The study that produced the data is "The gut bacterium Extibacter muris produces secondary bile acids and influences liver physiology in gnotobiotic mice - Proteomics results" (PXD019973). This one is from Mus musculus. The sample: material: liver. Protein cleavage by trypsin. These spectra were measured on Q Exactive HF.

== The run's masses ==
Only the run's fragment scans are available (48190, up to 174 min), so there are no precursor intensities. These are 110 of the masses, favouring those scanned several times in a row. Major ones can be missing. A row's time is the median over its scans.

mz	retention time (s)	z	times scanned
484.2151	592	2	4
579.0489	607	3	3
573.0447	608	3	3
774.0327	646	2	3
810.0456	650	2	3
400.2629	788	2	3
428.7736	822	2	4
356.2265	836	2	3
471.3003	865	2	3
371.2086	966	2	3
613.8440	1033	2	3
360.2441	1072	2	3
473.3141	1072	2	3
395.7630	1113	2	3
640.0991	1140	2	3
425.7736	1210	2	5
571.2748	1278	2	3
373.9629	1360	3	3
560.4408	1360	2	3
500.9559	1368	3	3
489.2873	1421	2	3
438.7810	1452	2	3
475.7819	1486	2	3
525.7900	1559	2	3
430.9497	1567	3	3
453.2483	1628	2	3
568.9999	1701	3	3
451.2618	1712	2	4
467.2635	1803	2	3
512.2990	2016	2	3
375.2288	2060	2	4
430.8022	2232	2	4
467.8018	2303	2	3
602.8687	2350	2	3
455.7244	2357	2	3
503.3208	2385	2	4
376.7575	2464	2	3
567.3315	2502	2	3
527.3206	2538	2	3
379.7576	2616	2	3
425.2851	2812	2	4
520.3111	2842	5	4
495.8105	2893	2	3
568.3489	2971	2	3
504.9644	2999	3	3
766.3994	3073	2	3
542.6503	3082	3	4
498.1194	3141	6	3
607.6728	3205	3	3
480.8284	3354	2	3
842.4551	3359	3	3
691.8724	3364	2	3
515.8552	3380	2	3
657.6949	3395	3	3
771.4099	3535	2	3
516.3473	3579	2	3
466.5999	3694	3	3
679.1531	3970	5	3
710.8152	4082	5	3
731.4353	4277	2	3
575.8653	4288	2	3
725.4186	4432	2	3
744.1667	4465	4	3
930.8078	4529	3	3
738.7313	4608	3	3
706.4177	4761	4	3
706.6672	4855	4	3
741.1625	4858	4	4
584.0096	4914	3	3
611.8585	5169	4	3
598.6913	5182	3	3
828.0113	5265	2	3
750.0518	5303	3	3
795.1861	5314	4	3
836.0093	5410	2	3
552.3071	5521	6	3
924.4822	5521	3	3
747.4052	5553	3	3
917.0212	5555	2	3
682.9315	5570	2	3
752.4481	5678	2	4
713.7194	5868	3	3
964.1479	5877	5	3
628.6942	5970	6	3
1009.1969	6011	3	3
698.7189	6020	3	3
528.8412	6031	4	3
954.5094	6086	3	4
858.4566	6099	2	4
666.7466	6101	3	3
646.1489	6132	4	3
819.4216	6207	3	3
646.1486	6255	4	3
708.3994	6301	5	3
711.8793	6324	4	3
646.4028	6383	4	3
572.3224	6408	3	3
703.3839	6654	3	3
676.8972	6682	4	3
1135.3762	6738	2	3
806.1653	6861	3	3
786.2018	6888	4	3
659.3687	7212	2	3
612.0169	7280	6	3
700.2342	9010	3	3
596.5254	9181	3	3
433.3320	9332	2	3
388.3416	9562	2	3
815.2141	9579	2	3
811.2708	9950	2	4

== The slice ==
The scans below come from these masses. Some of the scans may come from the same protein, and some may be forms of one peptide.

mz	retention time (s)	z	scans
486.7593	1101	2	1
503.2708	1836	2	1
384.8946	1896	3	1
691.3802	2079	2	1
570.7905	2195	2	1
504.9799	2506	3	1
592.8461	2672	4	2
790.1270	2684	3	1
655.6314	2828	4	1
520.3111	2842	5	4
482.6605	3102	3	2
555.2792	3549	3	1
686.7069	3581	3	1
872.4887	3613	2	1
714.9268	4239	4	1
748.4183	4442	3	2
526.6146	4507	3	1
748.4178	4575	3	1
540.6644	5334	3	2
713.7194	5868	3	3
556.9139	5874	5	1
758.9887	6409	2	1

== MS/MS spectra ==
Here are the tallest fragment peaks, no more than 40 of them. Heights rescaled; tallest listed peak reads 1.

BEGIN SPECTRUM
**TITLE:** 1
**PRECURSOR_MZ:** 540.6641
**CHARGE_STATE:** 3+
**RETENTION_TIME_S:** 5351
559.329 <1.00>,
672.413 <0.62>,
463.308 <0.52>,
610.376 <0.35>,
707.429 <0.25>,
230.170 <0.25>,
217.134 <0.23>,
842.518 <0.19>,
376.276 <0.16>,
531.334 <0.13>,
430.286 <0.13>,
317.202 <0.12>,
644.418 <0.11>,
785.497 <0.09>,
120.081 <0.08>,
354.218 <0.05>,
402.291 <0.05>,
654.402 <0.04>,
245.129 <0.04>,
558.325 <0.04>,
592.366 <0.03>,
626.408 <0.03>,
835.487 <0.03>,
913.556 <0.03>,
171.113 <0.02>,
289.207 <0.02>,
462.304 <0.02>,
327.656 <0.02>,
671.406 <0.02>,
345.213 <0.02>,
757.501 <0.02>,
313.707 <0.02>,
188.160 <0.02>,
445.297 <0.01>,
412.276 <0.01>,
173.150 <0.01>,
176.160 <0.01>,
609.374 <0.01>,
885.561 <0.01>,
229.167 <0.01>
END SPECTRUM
Proposed sequence: (tmt)-SLEIIGAPFSK(tmt)
Posterior probability: 99%
Next best: -
Labelled peaks: 559.329 -> b(3) | 672.413 -> b(4) | 463.308 -> y(2) | 610.376 -> y(3) | 707.429 -> y(4) | 230.170 -> whole tag | 217.134 -> PF-CO internal | 842.518 -> b(6) | 376.276 -> y(1) | 531.334 -> y(8)++ | 430.286 -> b(2) | 317.202 -> b(1) | 644.418 -> a(4) | 785.497 -> b(5) | 120.081 -> F immonium | 354.218 -> y(4)++ | 402.291 -> a(2) | 654.402 -> b(4)-H2O | 245.129 -> PF internal | 592.366 -> y(3)-H2O | 835.487 -> y(6) | 913.556 -> b(7) | 171.113 -> IG internal | 289.207 -> a(1) | 345.213 -> y(4)-H2O++ | 757.501 -> a(5) | 445.297 -> y(2)-H2O | 412.276 -> b(2)-H2O | 885.561 -> a(7)

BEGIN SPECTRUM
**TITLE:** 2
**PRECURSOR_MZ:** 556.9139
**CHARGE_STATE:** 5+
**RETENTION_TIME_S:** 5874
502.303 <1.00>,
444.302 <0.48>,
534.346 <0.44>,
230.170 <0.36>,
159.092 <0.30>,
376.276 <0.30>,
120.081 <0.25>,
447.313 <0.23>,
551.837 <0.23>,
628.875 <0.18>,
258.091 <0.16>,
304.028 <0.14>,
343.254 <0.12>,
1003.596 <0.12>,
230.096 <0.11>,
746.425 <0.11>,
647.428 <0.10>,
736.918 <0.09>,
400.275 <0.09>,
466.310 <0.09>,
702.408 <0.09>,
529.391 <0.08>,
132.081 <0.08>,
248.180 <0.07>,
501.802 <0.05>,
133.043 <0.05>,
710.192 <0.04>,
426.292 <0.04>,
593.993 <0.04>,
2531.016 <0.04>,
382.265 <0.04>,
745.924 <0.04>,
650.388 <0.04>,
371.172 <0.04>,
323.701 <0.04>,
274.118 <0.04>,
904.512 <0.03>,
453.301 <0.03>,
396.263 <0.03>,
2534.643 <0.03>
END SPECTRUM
Proposed sequence: (tmt)-GK(tmt)FPDVPGFSWVTPC(cam)ISAK(tmt)
Posterior probability: 99%
Next best: -
Labelled peaks: 502.303 -> b(5)++ | 534.346 -> y(3) | 230.170 -> whole tag | 159.092 -> W immonium | 376.276 -> y(1) | 120.081 -> F immonium | 447.313 -> y(2) | 551.837 -> b(6)++ | 628.875 -> b(8)++ | 258.091 -> PC(cam) internal | 1003.596 -> b(5) | 230.096 -> PC(cam)-CO internal | 647.428 -> y(4) | 736.918 -> b(10)-H2O++ | 702.408 -> b(9)++ | 133.043 -> C(cam) immonium | 745.924 -> b(10)++ | 371.172 -> PC(cam)I internal | 274.118 -> SW internal | 904.512 -> y(6) | 396.263 -> b(3)++

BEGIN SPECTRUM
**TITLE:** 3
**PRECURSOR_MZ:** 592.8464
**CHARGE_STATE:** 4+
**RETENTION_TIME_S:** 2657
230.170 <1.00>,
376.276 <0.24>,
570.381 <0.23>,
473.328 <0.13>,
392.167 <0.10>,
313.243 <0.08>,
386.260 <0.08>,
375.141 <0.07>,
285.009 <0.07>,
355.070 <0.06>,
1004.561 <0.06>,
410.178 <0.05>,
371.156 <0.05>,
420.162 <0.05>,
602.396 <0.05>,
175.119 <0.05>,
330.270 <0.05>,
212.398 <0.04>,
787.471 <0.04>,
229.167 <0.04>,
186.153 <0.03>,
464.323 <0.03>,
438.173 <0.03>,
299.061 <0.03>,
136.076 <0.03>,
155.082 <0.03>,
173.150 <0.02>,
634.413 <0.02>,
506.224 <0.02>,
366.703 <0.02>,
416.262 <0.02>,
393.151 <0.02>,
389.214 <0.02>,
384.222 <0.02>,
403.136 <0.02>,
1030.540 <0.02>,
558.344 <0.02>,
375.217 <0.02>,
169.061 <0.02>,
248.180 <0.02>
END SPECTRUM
Proposed sequence: EGNHK(tmt)PGTDYLK(tmt)PPK(tmt)
Posterior probability: 99%
Next best: -
Labelled peaks: 230.170 -> whole tag | 376.276 -> y(1) | 570.381 -> y(3) | 473.328 -> y(2) | 410.178 -> a(4) | 371.156 -> PGTD internal | 420.162 -> b(4)-H2O | 602.396 -> y(6)++ | 787.471 -> y(10)++ | 464.323 -> y(4)++ | 438.173 -> b(4) | 136.076 -> Y immonium | 634.413 -> YLK(tmt) internal | 389.214 -> b(5)-H2O++ | 169.061 -> b(2)-H2O

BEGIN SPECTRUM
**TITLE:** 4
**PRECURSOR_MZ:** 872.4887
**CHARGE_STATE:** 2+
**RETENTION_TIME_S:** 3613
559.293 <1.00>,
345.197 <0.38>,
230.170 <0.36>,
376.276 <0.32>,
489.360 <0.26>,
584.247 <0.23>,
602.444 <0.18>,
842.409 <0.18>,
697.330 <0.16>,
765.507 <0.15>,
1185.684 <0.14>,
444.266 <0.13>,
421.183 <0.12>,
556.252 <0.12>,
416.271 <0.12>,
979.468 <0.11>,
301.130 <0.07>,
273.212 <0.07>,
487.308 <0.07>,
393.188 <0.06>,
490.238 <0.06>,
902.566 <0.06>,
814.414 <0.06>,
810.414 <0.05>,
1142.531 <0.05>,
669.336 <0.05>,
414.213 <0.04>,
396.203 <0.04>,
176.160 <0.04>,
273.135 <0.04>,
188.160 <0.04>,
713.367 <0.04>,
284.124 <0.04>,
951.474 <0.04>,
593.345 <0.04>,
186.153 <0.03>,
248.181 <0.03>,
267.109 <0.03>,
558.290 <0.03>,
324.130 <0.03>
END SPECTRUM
Proposed sequence: (tmt)-DVDPGEHYIIK(tmt)
Posterior probability: 99%
Next best: -
Labelled peaks: 559.293 -> b(3) | 345.197 -> b(1) | 230.170 -> whole tag | 376.276 -> y(1) | 489.360 -> y(2) | 584.247 -> PGEHY internal | 602.444 -> y(3) | 842.409 -> b(6) | 697.330 -> PGEHYI internal | 765.507 -> y(4) | 1185.684 -> y(8) | 444.266 -> b(2) | 421.183 -> PGEH internal | 416.271 -> a(2) | 979.468 -> b(7) | 301.130 -> HY internal | 490.238 -> b(7)++ | 902.566 -> y(5) | 814.414 -> a(6) | 1142.531 -> b(8) | 414.213 -> HYI internal | 273.135 -> HY-CO internal | 713.367 -> b(5) | 284.124 -> PGE internal | 951.474 -> a(7) | 593.345 -> y(8)++ | 267.109 -> EH internal | 324.130 -> GEH internal

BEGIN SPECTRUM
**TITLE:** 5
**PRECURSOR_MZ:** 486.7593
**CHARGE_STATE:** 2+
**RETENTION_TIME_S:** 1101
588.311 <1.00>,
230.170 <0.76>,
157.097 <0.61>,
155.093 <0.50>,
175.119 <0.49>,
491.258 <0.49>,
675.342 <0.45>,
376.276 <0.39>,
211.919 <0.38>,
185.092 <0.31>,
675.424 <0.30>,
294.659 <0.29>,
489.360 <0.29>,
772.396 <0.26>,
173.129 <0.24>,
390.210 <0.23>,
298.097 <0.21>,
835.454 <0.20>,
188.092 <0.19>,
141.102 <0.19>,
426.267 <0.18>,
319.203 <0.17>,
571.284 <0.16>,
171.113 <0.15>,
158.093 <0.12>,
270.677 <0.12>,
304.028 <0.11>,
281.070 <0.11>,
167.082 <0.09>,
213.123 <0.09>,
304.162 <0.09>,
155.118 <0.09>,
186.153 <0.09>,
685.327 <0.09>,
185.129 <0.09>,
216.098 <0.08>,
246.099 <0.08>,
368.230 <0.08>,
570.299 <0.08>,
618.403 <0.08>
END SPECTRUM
Proposed sequence: no peptide assigned

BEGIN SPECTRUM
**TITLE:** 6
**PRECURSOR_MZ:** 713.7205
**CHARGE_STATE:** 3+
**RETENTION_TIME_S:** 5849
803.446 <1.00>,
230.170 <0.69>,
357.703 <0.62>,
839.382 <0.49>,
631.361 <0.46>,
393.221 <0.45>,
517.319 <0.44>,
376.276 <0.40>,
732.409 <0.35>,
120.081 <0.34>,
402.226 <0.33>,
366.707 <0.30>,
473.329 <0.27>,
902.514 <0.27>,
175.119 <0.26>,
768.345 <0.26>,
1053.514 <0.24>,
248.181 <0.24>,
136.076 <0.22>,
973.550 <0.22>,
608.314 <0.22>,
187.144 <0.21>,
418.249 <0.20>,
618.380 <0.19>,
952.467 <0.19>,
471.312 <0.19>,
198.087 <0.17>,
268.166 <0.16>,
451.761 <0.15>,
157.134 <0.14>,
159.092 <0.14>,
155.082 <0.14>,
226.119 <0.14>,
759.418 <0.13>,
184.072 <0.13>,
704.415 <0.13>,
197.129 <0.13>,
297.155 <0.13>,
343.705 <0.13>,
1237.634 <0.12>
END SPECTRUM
Proposed sequence: (tmt)-STVNTAVALTLAC(cam)FGTQR
Posterior probability: 99%
Next best: -
Labelled peaks: 803.446 -> b(6) | 230.170 -> whole tag | 839.382 -> y(7) | 631.361 -> b(4) | 517.319 -> b(3) | 732.409 -> b(5) | 120.081 -> F immonium | 902.514 -> b(7) | 175.119 -> y(1) | 768.345 -> y(6) | 1053.514 -> y(9) | 973.550 -> b(8) | 608.314 -> y(5) | 418.249 -> b(2) | 952.467 -> y(8) | 704.415 -> a(5) | 1237.634 -> y(11)

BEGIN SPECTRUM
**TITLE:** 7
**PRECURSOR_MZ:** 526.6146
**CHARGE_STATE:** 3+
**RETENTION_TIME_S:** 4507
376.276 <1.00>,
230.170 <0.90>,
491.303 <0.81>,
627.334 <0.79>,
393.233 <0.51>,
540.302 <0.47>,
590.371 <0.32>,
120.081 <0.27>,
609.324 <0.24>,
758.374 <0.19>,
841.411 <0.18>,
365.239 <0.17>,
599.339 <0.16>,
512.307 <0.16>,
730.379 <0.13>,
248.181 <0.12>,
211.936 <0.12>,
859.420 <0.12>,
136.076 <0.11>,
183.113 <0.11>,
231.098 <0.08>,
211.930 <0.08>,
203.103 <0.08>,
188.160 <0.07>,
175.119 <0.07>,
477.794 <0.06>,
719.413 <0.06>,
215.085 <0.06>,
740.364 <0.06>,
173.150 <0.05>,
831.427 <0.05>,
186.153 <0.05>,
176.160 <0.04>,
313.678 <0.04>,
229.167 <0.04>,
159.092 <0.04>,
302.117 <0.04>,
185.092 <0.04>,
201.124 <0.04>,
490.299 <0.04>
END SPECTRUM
Proposed sequence: (tmt)-YFSMTEVDK(tmt)
Posterior probability: 99%
Next best: -
Labelled peaks: 376.276 -> y(1) | 230.170 -> whole tag | 491.303 -> y(2) | 627.334 -> b(3) | 393.233 -> b(1) | 540.302 -> b(2) | 590.371 -> y(3) | 120.081 -> F immonium | 609.324 -> b(3)-H2O | 758.374 -> b(4) | 841.411 -> b(5)-H2O | 365.239 -> a(1) | 599.339 -> a(3) | 512.307 -> a(2) | 730.379 -> a(4) | 859.420 -> b(5) | 136.076 -> Y immonium | 231.098 -> TE internal | 203.103 -> TE-CO internal | 719.413 -> y(4) | 740.364 -> b(4)-H2O | 831.427 -> a(5)

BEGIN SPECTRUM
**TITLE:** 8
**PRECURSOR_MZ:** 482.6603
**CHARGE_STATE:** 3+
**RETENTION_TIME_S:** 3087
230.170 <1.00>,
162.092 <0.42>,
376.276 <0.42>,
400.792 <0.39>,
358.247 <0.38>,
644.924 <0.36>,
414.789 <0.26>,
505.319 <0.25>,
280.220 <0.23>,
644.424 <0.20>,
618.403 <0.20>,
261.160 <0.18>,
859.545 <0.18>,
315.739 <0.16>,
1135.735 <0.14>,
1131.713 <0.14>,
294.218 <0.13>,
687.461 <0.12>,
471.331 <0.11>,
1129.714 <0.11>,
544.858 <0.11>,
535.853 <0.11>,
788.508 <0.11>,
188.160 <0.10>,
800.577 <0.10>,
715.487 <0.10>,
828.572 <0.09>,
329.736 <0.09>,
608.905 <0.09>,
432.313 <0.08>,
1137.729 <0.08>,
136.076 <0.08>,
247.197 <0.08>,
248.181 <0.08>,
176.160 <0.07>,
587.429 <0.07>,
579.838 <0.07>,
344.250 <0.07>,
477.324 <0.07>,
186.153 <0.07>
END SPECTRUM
Proposed sequence: (tmt)-K(tmt)AGLLEK(tmt)
Posterior probability: 99%
Next best: -
Labelled peaks: 230.170 -> whole tag | 376.276 -> y(1) | 358.247 -> b(3)++ | 414.789 -> b(4)++ | 505.319 -> y(2) | 618.403 -> y(3) | 859.545 -> y(6) | 294.218 -> b(1)++ | 471.331 -> b(5)++ | 535.853 -> b(6)++ | 788.508 -> y(5) | 800.577 -> a(4) | 715.487 -> b(3) | 828.572 -> b(4) | 329.736 -> b(2)++ | 587.429 -> b(1)

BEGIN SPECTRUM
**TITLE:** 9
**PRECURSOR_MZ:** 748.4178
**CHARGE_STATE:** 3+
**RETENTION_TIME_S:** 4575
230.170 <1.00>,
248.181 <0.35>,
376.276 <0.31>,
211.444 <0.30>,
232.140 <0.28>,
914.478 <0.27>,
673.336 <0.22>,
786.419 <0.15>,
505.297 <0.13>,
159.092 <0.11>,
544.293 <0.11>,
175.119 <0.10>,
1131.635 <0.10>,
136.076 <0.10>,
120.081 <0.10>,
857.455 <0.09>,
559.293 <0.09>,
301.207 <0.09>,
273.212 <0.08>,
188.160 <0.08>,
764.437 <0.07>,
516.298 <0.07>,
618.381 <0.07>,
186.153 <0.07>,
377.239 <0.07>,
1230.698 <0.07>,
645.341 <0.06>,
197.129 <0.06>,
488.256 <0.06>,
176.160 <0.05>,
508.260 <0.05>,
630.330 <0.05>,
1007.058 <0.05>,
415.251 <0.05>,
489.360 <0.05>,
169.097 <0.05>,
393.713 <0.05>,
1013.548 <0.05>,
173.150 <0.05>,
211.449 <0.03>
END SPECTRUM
Proposed sequence: (tmt)-ANEELAGVVAEVQK(tmt)N(deam)GR
Posterior probability: 98%
Next best: -
Labelled peaks: 230.170 -> whole tag | 232.140 -> y(2) | 914.478 -> b(7) | 673.336 -> b(4) | 786.419 -> b(5) | 544.293 -> b(3) | 175.119 -> y(1) | 1131.635 -> y(8) | 857.455 -> b(6) | 301.207 -> b(1) | 273.212 -> a(1) | 516.298 -> a(3) | 1230.698 -> y(9) | 645.341 -> a(4) | 415.251 -> b(2) | 1013.548 -> b(8)

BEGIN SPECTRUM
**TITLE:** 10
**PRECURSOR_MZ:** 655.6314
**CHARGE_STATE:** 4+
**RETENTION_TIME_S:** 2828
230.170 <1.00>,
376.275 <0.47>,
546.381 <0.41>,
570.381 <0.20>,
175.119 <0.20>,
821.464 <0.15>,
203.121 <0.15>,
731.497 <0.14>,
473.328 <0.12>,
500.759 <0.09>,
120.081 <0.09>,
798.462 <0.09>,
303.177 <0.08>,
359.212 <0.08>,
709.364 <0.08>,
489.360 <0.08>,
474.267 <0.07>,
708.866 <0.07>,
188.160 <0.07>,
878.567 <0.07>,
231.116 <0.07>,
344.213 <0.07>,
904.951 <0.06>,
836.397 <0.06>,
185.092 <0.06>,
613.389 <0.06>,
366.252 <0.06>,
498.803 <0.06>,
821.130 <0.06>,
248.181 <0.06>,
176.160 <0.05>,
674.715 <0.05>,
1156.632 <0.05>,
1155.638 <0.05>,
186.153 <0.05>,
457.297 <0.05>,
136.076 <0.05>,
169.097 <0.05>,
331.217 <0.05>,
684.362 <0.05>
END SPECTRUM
Proposed sequence: (tmt)-EGNHK(tmt)PGTDYLK(tmt)PPK(tmt) and a sodium ion in place of a proton (+21.982 Da), position not fixed by the fragments
Posterior probability: 40%
Next best: -
Labelled peaks: 230.170 -> whole tag | 376.275 -> y(1) | 570.381 -> y(3) | 473.328 -> y(2) | 798.462 -> y(10)++ | 359.212 -> b(1) | 709.364 -> b(9)++ iso1 | 708.866 -> b(9)++ | 613.389 -> K(tmt)PGT internal | 136.076 -> Y immonium | 331.217 -> a(1)

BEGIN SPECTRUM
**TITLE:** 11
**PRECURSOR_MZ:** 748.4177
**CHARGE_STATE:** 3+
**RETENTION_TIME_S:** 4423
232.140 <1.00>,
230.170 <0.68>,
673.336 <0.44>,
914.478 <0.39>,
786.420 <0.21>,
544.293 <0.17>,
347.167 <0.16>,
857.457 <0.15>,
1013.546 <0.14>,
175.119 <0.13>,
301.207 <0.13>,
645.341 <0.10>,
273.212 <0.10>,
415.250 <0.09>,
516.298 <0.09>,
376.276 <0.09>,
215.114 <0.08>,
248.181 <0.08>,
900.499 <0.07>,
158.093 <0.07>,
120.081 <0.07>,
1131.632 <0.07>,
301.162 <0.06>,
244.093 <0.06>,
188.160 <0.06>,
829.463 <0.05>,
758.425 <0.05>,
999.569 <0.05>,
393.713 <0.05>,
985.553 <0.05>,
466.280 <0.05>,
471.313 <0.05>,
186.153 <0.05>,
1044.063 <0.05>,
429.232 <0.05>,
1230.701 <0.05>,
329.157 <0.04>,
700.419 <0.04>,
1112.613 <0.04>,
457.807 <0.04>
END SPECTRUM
The same precursor as scan 9, but 3 min earlier. Recurring here: scan 9's b(5), b(6), b(7), b(8), y(1), y(2), y(8) and y(9).
Proposed sequence: (tmt)-ANEELAGVVAEVQK(tmt)N(deam)GR
Posterior probability: 99%
Next best: -
Labelled peaks: 232.140 -> y(2) | 230.170 -> whole tag | 673.336 -> b(4) | 914.478 -> b(7) | 786.420 -> b(5) | 544.293 -> b(3) | 347.167 -> y(3) | 857.457 -> b(6) | 1013.546 -> b(8) | 175.119 -> y(1) | 301.207 -> b(1) | 645.341 -> a(4) | 273.212 -> a(1) | 415.250 -> b(2) | 516.298 -> a(3) | 215.114 -> y(2)-NH3 | 158.093 -> y(1)-NH3 | 1131.632 -> y(8) | 244.093 -> NE internal | 829.463 -> a(6) | 758.425 -> a(5) | 985.553 -> a(8) | 466.280 -> y(6)++ | 1230.701 -> y(9) | 329.157 -> y(3)-H2O | 700.419 -> VQK(tmt)N(deam) internal | 1112.613 -> b(9)

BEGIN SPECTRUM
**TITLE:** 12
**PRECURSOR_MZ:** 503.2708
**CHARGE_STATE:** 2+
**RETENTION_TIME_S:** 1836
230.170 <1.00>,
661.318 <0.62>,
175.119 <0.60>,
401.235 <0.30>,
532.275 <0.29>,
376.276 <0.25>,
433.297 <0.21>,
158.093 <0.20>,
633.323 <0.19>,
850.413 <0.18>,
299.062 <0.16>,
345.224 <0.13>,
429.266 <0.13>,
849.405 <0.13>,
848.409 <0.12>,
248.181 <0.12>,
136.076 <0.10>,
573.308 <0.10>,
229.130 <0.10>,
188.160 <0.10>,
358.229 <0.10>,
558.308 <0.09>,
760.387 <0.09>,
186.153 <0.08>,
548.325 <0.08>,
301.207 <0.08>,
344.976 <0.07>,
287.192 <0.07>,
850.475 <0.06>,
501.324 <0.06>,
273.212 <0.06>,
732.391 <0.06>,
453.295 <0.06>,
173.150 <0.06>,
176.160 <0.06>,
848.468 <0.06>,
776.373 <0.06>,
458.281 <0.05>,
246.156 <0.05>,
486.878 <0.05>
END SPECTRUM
Proposed sequence: (tmt)-GNMEVAR
Posterior probability: 99%
Next best: -
Labelled peaks: 230.170 -> whole tag | 661.318 -> b(4) | 175.119 -> y(1) | 401.235 -> b(2) | 532.275 -> b(3) | 158.093 -> y(1)-NH3 | 633.323 -> a(4) | 345.224 -> y(3) | 229.130 -> y(2)-NH3 | 760.387 -> b(5) | 287.192 -> b(1) | 732.391 -> a(5) | 246.156 -> y(2)

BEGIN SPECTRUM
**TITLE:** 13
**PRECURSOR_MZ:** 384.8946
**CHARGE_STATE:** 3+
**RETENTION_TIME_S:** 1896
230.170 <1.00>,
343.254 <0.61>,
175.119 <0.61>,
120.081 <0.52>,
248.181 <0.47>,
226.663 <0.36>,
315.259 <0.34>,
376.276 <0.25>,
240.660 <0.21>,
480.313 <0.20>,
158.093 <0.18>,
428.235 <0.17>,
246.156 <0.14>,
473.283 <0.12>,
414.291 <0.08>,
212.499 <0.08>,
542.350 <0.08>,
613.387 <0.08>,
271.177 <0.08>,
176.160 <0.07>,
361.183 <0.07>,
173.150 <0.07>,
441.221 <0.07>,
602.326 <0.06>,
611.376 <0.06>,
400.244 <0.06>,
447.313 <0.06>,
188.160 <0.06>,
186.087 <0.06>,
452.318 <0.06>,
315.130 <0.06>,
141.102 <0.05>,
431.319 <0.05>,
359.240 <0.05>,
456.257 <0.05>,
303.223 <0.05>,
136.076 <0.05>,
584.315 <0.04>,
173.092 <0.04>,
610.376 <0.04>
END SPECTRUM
Proposed sequence: (tmt)-IHAENAIR
Posterior probability: 99%
Next best: -
Labelled peaks: 230.170 -> whole tag | 343.254 -> b(1) | 175.119 -> y(1) | 315.259 -> a(1) | 240.660 -> b(2)++ | 480.313 -> b(2) | 158.093 -> y(1)-NH3 | 473.283 -> y(4) | 271.177 -> y(2)-NH3 | 602.326 -> y(5) | 452.318 -> a(2) | 315.130 -> AEN internal | 359.240 -> y(3) | 456.257 -> y(4)-NH3 | 584.315 -> y(5)-H2O

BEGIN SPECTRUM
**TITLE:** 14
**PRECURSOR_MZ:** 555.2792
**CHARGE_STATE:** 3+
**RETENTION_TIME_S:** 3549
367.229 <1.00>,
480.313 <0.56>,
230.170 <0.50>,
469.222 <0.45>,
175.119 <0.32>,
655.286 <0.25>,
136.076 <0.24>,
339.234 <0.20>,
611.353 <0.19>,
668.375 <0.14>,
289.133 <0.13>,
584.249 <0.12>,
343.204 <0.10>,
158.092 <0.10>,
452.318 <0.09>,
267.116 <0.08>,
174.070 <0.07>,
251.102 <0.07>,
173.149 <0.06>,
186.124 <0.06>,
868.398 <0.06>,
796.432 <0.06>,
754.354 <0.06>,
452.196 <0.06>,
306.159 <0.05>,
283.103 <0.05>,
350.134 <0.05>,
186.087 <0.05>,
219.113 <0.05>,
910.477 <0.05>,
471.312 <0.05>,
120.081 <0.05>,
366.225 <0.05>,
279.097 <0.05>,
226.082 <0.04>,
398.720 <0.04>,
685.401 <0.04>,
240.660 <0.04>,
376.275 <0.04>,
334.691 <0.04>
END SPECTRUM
Proposed sequence: (tmt)-HIMGQNVADYMR
Posterior probability: 99%
Next best: -
Labelled peaks: 367.229 -> b(1) | 480.313 -> b(2) | 230.170 -> whole tag | 469.222 -> y(3) | 175.119 -> y(1) | 655.286 -> y(5) | 136.076 -> Y immonium | 339.234 -> a(1) | 611.353 -> b(3) | 668.375 -> b(4) | 289.133 -> y(2)-NH3 | 584.249 -> y(4) | 158.092 -> y(1)-NH3 | 452.318 -> a(2) | 251.102 -> DY-CO internal | 868.398 -> y(7) | 796.432 -> b(5) | 754.354 -> y(6) | 452.196 -> y(3)-NH3 | 306.159 -> y(2) | 350.134 -> ADY internal | 186.087 -> GQ internal | 910.477 -> b(6) | 279.097 -> DY internal | 398.720 -> b(5)++ | 240.660 -> b(2)++ | 334.691 -> b(4)++

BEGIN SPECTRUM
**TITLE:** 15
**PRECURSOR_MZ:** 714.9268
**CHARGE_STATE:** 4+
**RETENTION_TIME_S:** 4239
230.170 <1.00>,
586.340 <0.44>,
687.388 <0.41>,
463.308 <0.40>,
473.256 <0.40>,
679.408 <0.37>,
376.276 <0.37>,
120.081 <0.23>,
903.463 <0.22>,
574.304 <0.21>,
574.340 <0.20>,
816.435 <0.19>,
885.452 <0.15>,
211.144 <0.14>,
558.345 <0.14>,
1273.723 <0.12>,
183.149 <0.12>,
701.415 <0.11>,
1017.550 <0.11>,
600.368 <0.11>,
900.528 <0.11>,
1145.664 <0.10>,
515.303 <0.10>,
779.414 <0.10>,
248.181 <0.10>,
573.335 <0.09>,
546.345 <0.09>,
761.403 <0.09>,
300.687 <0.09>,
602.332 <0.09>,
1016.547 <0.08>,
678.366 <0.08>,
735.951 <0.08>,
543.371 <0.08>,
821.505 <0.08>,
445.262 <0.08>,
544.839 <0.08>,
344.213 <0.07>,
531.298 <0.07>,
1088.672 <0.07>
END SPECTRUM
Proposed sequence: (ac)-SSK(tmt)PK(tmt)SLEIIGAPFSK(tmt)GQPR
Posterior probability: 90%
Next best: -
Labelled peaks: 230.170 -> whole tag | 679.408 -> b(8)++ | 120.081 -> F immonium | 574.340 -> b(3) | 558.345 -> b(6)++ | 1273.723 -> y(10) | 1145.664 -> y(8) | 573.335 -> y(8)++ | 546.345 -> a(3) | 735.951 -> b(9)++
Probably co-isolated: (tmt)-ETNLESLPLVDTHSK(tmt), charge 3, m/z 714.40; its peaks: 376.276 -> y(1) | 463.308 -> y(2) | 574.304 -> b(3) | 600.368 -> y(3) | 687.388 -> b(4) | 701.415 -> y(4) | 816.435 -> b(5) | 903.463 -> b(6) | 1016.547 -> b(7)

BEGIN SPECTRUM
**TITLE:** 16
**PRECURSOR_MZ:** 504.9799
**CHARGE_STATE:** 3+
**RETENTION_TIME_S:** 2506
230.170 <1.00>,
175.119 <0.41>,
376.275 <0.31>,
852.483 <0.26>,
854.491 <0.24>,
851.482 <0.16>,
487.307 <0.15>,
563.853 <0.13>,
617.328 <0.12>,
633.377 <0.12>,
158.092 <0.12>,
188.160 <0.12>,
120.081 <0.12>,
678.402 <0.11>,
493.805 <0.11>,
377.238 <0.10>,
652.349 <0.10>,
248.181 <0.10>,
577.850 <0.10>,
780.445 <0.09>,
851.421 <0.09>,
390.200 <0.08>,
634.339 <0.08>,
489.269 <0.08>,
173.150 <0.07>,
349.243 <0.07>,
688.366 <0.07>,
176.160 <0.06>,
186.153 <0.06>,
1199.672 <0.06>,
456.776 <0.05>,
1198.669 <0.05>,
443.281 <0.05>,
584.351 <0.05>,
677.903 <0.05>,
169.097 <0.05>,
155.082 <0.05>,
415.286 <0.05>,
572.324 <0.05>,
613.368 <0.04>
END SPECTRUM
Proposed sequence: (tmt)-GGVEK(tmt)GPAALR
Posterior probability: 99%
Next best: -
Labelled peaks: 230.170 -> whole tag | 175.119 -> y(1) | 158.092 -> y(1)-NH3 | 493.805 -> b(6)++ | 577.850 -> b(8)++ | 456.776 -> b(5)-NH3++ | 443.281 -> b(3) | 584.351 -> y(6) | 415.286 -> a(3) | 572.324 -> b(4) | 613.368 -> b(9)++

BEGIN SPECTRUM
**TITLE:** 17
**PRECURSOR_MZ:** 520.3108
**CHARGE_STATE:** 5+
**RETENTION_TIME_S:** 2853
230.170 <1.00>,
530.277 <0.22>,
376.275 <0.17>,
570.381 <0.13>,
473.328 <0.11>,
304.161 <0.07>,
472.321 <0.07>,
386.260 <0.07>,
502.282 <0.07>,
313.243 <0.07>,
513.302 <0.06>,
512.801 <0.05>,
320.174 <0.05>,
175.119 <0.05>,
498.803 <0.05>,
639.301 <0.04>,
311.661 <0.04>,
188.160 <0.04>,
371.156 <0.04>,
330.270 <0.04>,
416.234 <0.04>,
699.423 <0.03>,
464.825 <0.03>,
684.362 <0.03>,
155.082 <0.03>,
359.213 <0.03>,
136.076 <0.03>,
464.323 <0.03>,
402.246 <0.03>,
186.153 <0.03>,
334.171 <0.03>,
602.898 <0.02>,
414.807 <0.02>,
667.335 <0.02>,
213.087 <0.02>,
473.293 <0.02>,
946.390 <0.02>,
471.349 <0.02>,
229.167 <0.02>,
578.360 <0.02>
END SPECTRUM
Against scan 3, this peptide measures about 229.16 Da heavier. Recurring here: that scan's y(1), y(2), y(3) and y(4)++. Shifted by that mass: that scan's b(4) to 667.335.
Proposed sequence: (tmt)-EGNHK(tmt)PGTDYLK(tmt)PPK(tmt)
Posterior probability: 99%
Next best: -
Labelled peaks: 230.170 -> whole tag | 530.277 -> b(3) | 376.275 -> y(1) | 570.381 -> y(3) | 473.328 -> y(2) | 502.282 -> a(3) | 513.302 -> b(5)++ iso1 | 512.801 -> b(5)++ | 371.156 -> PGTD internal | 416.234 -> b(2) | 359.213 -> b(1) | 136.076 -> Y immonium | 464.323 -> y(4)++ | 334.171 -> b(4)++ | 667.335 -> b(4)

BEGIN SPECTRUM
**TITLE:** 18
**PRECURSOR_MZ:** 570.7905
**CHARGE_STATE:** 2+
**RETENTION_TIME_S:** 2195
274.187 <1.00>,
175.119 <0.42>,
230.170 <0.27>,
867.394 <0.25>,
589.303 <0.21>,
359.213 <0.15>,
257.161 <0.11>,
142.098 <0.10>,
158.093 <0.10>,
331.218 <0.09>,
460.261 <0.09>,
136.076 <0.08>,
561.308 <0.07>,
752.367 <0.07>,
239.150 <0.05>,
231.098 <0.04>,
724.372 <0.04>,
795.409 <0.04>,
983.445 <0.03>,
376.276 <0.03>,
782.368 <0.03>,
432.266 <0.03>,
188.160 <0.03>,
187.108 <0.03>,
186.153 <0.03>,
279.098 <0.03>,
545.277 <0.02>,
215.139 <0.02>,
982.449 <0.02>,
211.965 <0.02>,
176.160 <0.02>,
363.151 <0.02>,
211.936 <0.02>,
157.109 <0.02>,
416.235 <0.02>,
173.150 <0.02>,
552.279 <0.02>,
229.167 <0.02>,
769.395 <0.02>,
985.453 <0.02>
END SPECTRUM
Proposed sequence: (tmt)-ETEYDVR
Posterior probability: 99%
Next best: -
Labelled peaks: 274.187 -> y(2) | 175.119 -> y(1) | 230.170 -> whole tag | 867.394 -> b(5) | 589.303 -> b(3) | 359.213 -> b(1) | 257.161 -> y(2)-NH3 | 158.093 -> y(1)-NH3 | 331.218 -> a(1) | 460.261 -> b(2) | 136.076 -> Y immonium | 561.308 -> a(3) | 752.367 -> b(4) | 231.098 -> TE internal | 724.372 -> a(4) | 782.368 -> y(6) | 432.266 -> a(2) | 279.098 -> YD internal | 157.109 -> y(1)-H2O | 552.279 -> y(4)

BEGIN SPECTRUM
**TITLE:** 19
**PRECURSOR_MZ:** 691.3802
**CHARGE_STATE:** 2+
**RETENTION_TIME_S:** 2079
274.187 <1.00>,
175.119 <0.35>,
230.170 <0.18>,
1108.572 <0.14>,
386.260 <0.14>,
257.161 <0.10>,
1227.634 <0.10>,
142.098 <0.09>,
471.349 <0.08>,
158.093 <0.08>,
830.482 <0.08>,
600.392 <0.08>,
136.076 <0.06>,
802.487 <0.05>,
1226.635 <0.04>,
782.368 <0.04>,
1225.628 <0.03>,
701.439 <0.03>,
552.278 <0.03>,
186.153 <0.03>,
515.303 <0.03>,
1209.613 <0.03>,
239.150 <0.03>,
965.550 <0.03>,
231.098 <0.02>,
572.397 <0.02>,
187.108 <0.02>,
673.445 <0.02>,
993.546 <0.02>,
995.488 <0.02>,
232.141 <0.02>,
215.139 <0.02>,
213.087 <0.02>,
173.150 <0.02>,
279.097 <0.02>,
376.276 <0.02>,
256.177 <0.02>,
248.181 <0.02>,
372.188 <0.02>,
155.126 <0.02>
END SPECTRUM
Relative to scan 18, this peptide measures about 241.18 Da heavier. Recurring here: that scan's y(1), y(2), y(4) and y(6). Moved by the same mass: scan 18's b(1) to 600.392 (b(3) here), b(2) to 701.439 (b(4) here), b(3) to 830.482 (b(5) here), b(4) to 993.546 (b(6) here), b(5) to 1108.572 (b(7) here).
Proposed sequence: LK(tmt)ETEYDVR
Posterior probability: 99%
Next best: -
Labelled peaks: 274.187 -> y(2) | 175.119 -> y(1) | 230.170 -> whole tag | 1108.572 -> b(7) | 257.161 -> y(2)-NH3 | 471.349 -> b(2) | 158.093 -> y(1)-NH3 | 830.482 -> b(5) | 600.392 -> b(3) | 136.076 -> Y immonium | 802.487 -> a(5) | 782.368 -> y(6) | 701.439 -> b(4) | 552.278 -> y(4) | 965.550 -> a(6) | 231.098 -> ET internal | 572.397 -> a(3) | 673.445 -> a(4) | 993.546 -> b(6) | 213.087 -> ET-H2O internal | 279.097 -> YD internal | 256.177 -> y(2)-H2O | 372.188 -> y(3)-NH3

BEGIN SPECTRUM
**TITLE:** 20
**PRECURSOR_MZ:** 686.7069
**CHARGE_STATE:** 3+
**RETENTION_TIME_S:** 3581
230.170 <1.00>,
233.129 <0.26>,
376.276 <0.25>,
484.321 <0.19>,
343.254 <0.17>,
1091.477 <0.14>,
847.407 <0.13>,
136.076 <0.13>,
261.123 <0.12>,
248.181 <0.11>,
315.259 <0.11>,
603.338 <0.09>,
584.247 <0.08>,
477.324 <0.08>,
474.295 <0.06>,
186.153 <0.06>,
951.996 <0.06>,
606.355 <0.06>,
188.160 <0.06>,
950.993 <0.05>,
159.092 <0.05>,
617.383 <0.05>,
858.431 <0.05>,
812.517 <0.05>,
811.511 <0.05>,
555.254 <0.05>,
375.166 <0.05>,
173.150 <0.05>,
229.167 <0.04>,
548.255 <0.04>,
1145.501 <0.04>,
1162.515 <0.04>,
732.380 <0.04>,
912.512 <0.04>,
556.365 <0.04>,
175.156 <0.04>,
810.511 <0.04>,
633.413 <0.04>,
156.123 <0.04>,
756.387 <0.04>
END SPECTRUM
Proposed sequence: (tmt)-LMEEDEDAYK(tmt)K(tmt)
Posterior probability: 99%
Next best: -
Labelled peaks: 230.170 -> whole tag | 376.276 -> y(1) | 484.321 -> y(4)++ | 343.254 -> b(1) | 1091.477 -> b(7) | 847.407 -> b(5) | 136.076 -> Y immonium | 315.259 -> a(1) | 603.338 -> b(3) | 474.295 -> b(2) | 606.355 -> y(6)++ | 858.431 -> y(10)++ | 1162.515 -> b(8) | 732.380 -> b(4)

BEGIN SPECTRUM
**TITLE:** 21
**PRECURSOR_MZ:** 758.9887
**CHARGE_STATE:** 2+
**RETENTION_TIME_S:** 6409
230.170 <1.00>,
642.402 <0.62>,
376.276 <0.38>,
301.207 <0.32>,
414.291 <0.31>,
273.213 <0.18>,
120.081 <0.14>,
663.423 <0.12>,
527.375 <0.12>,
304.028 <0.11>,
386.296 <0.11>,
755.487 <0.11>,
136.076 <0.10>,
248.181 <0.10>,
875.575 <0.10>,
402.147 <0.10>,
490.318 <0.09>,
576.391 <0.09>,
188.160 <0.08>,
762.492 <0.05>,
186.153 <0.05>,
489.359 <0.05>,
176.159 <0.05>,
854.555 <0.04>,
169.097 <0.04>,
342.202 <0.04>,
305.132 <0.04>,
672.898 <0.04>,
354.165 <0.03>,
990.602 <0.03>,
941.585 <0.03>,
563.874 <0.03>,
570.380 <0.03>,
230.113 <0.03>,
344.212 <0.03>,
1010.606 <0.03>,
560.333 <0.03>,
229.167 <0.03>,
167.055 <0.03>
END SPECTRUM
Proposed sequence: (tmt)-ALIDIVSSLK(tmt)
Posterior probability: 99%
Next best: -
Labelled peaks: 230.170 -> whole tag | 642.402 -> b(4) | 376.276 -> y(1) | 301.207 -> b(1) | 414.291 -> b(2) | 273.213 -> a(1) | 663.423 -> y(4) | 527.375 -> b(3) | 386.296 -> a(2) | 755.487 -> b(5) | 875.575 -> y(6) | 576.391 -> y(3) | 762.492 -> y(5) | 489.359 -> y(2) | 854.555 -> b(6) | 342.202 -> LID internal | 990.602 -> y(7) | 941.585 -> b(7) | 1010.606 -> b(8)-H2O

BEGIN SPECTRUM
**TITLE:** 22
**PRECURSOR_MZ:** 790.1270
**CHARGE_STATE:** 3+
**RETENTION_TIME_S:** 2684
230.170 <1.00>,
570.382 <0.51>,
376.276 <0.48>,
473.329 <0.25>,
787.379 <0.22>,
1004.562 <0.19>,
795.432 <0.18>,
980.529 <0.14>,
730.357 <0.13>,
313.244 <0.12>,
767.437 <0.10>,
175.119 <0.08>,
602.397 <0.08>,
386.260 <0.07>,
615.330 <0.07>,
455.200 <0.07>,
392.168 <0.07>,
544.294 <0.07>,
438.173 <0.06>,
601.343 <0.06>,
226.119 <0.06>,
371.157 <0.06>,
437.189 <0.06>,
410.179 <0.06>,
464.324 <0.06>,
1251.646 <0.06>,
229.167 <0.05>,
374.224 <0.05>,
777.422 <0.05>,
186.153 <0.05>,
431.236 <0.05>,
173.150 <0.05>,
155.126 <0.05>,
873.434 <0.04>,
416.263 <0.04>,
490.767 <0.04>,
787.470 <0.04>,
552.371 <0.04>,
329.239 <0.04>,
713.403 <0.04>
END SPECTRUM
Same neutral mass as scan 3, at another charge and at about the same time. Recurring here: scan 3's b(4), y(1), y(2), y(3), y(4)++, y(6)++ and y(10)++.
Proposed sequence: EGNHK(tmt)PGTDYLK(tmt)PPK(tmt)
Posterior probability: 99%
Next best: -
Labelled peaks: 230.170 -> whole tag | 570.382 -> y(3) | 376.276 -> y(1) | 473.329 -> y(2) | 795.432 -> b(5) | 767.437 -> a(5) | 602.397 -> y(6)++ | 438.173 -> b(4) | 371.157 -> PGTD internal | 410.179 -> a(4) | 464.324 -> y(4)++ | 777.422 -> b(5)-H2O | 787.470 -> y(10)++ | 552.371 -> y(3)-H2O

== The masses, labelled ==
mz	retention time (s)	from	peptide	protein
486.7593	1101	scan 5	no label	-
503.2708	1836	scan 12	(tmt)-GNMEVAR	Chmp1b1
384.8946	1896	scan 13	(tmt)-IHAENAIR	Chmp1b1 (or a close relative)
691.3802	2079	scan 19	LK(tmt)ETEYDVR	Arg1
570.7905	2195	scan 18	(tmt)-ETEYDVR	Arg1
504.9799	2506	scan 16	(tmt)-GGVEK(tmt)GPAALR	Arg1
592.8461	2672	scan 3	EGNHK(tmt)PGTDYLK(tmt)PPK(tmt)	Arg1
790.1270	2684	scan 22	EGNHK(tmt)PGTDYLK(tmt)PPK(tmt)	Arg1
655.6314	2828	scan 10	(tmt)-EGNHK(tmt)PGTDYLK(tmt)PPK(tmt), carrying a sodium ion in place of a proton (+21.982 Da) at an undetermined site (only a guess)	Arg1, if the peptide is right
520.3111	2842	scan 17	(tmt)-EGNHK(tmt)PGTDYLK(tmt)PPK(tmt)	Arg1
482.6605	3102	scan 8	(tmt)-K(tmt)AGLLEK(tmt)	Arg1
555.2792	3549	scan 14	(tmt)-HIMGQNVADYMR	Rpl5
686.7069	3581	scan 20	(tmt)-LMEEDEDAYK(tmt)K(tmt)	Rpl5
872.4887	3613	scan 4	(tmt)-DVDPGEHYIIK(tmt)	Arg1
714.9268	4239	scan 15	(ac)-SSK(tmt)PK(tmt)SLEIIGAPFSK(tmt)GQPR	Arg1
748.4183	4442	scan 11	(tmt)-ANEELAGVVAEVQK(tmt)N(deam)GR	Arg1
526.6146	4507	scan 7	(tmt)-YFSMTEVDK(tmt)	Arg1
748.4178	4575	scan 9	(tmt)-ANEELAGVVAEVQK(tmt)N(deam)GR	Arg1
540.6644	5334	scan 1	(tmt)-SLEIIGAPFSK(tmt)	Arg1
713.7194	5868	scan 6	(tmt)-STVNTAVALTLAC(cam)FGTQR	Arg1
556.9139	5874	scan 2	(tmt)-GK(tmt)FPDVPGFSWVTPC(cam)ISAK(tmt)	Arg1
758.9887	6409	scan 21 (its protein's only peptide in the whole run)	(tmt)-ALIDIVSSLK(tmt)	Fads2 (rests on one peptide)

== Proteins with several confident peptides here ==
- Scans 1, 2, 3, 4, 6, 7, 8, 9, 11, 15, 16, 17, 18, 19 and 22: 12 peptides of Arginase-1 (Arg1, Q61176). These scans cover residues 2-48, 76-92, 154-172, 181-191, 197-205 and 291-323 of its 323 residues. Scan 10 may belong here too.
- Scans 12 and 13: 2 peptides of Charged multivesicular body protein 1B1 (Chmp1b1, Q99LU0). These scans cover residues 43-57 of its 199 residues. 1 of the peptides could also come from a close relative.
- Scans 14 and 20: 2 peptides of Large ribosomal subunit protein uL18 (Rpl5, P47962). These scans cover residues 198-209 and 211-221 of its 297 residues.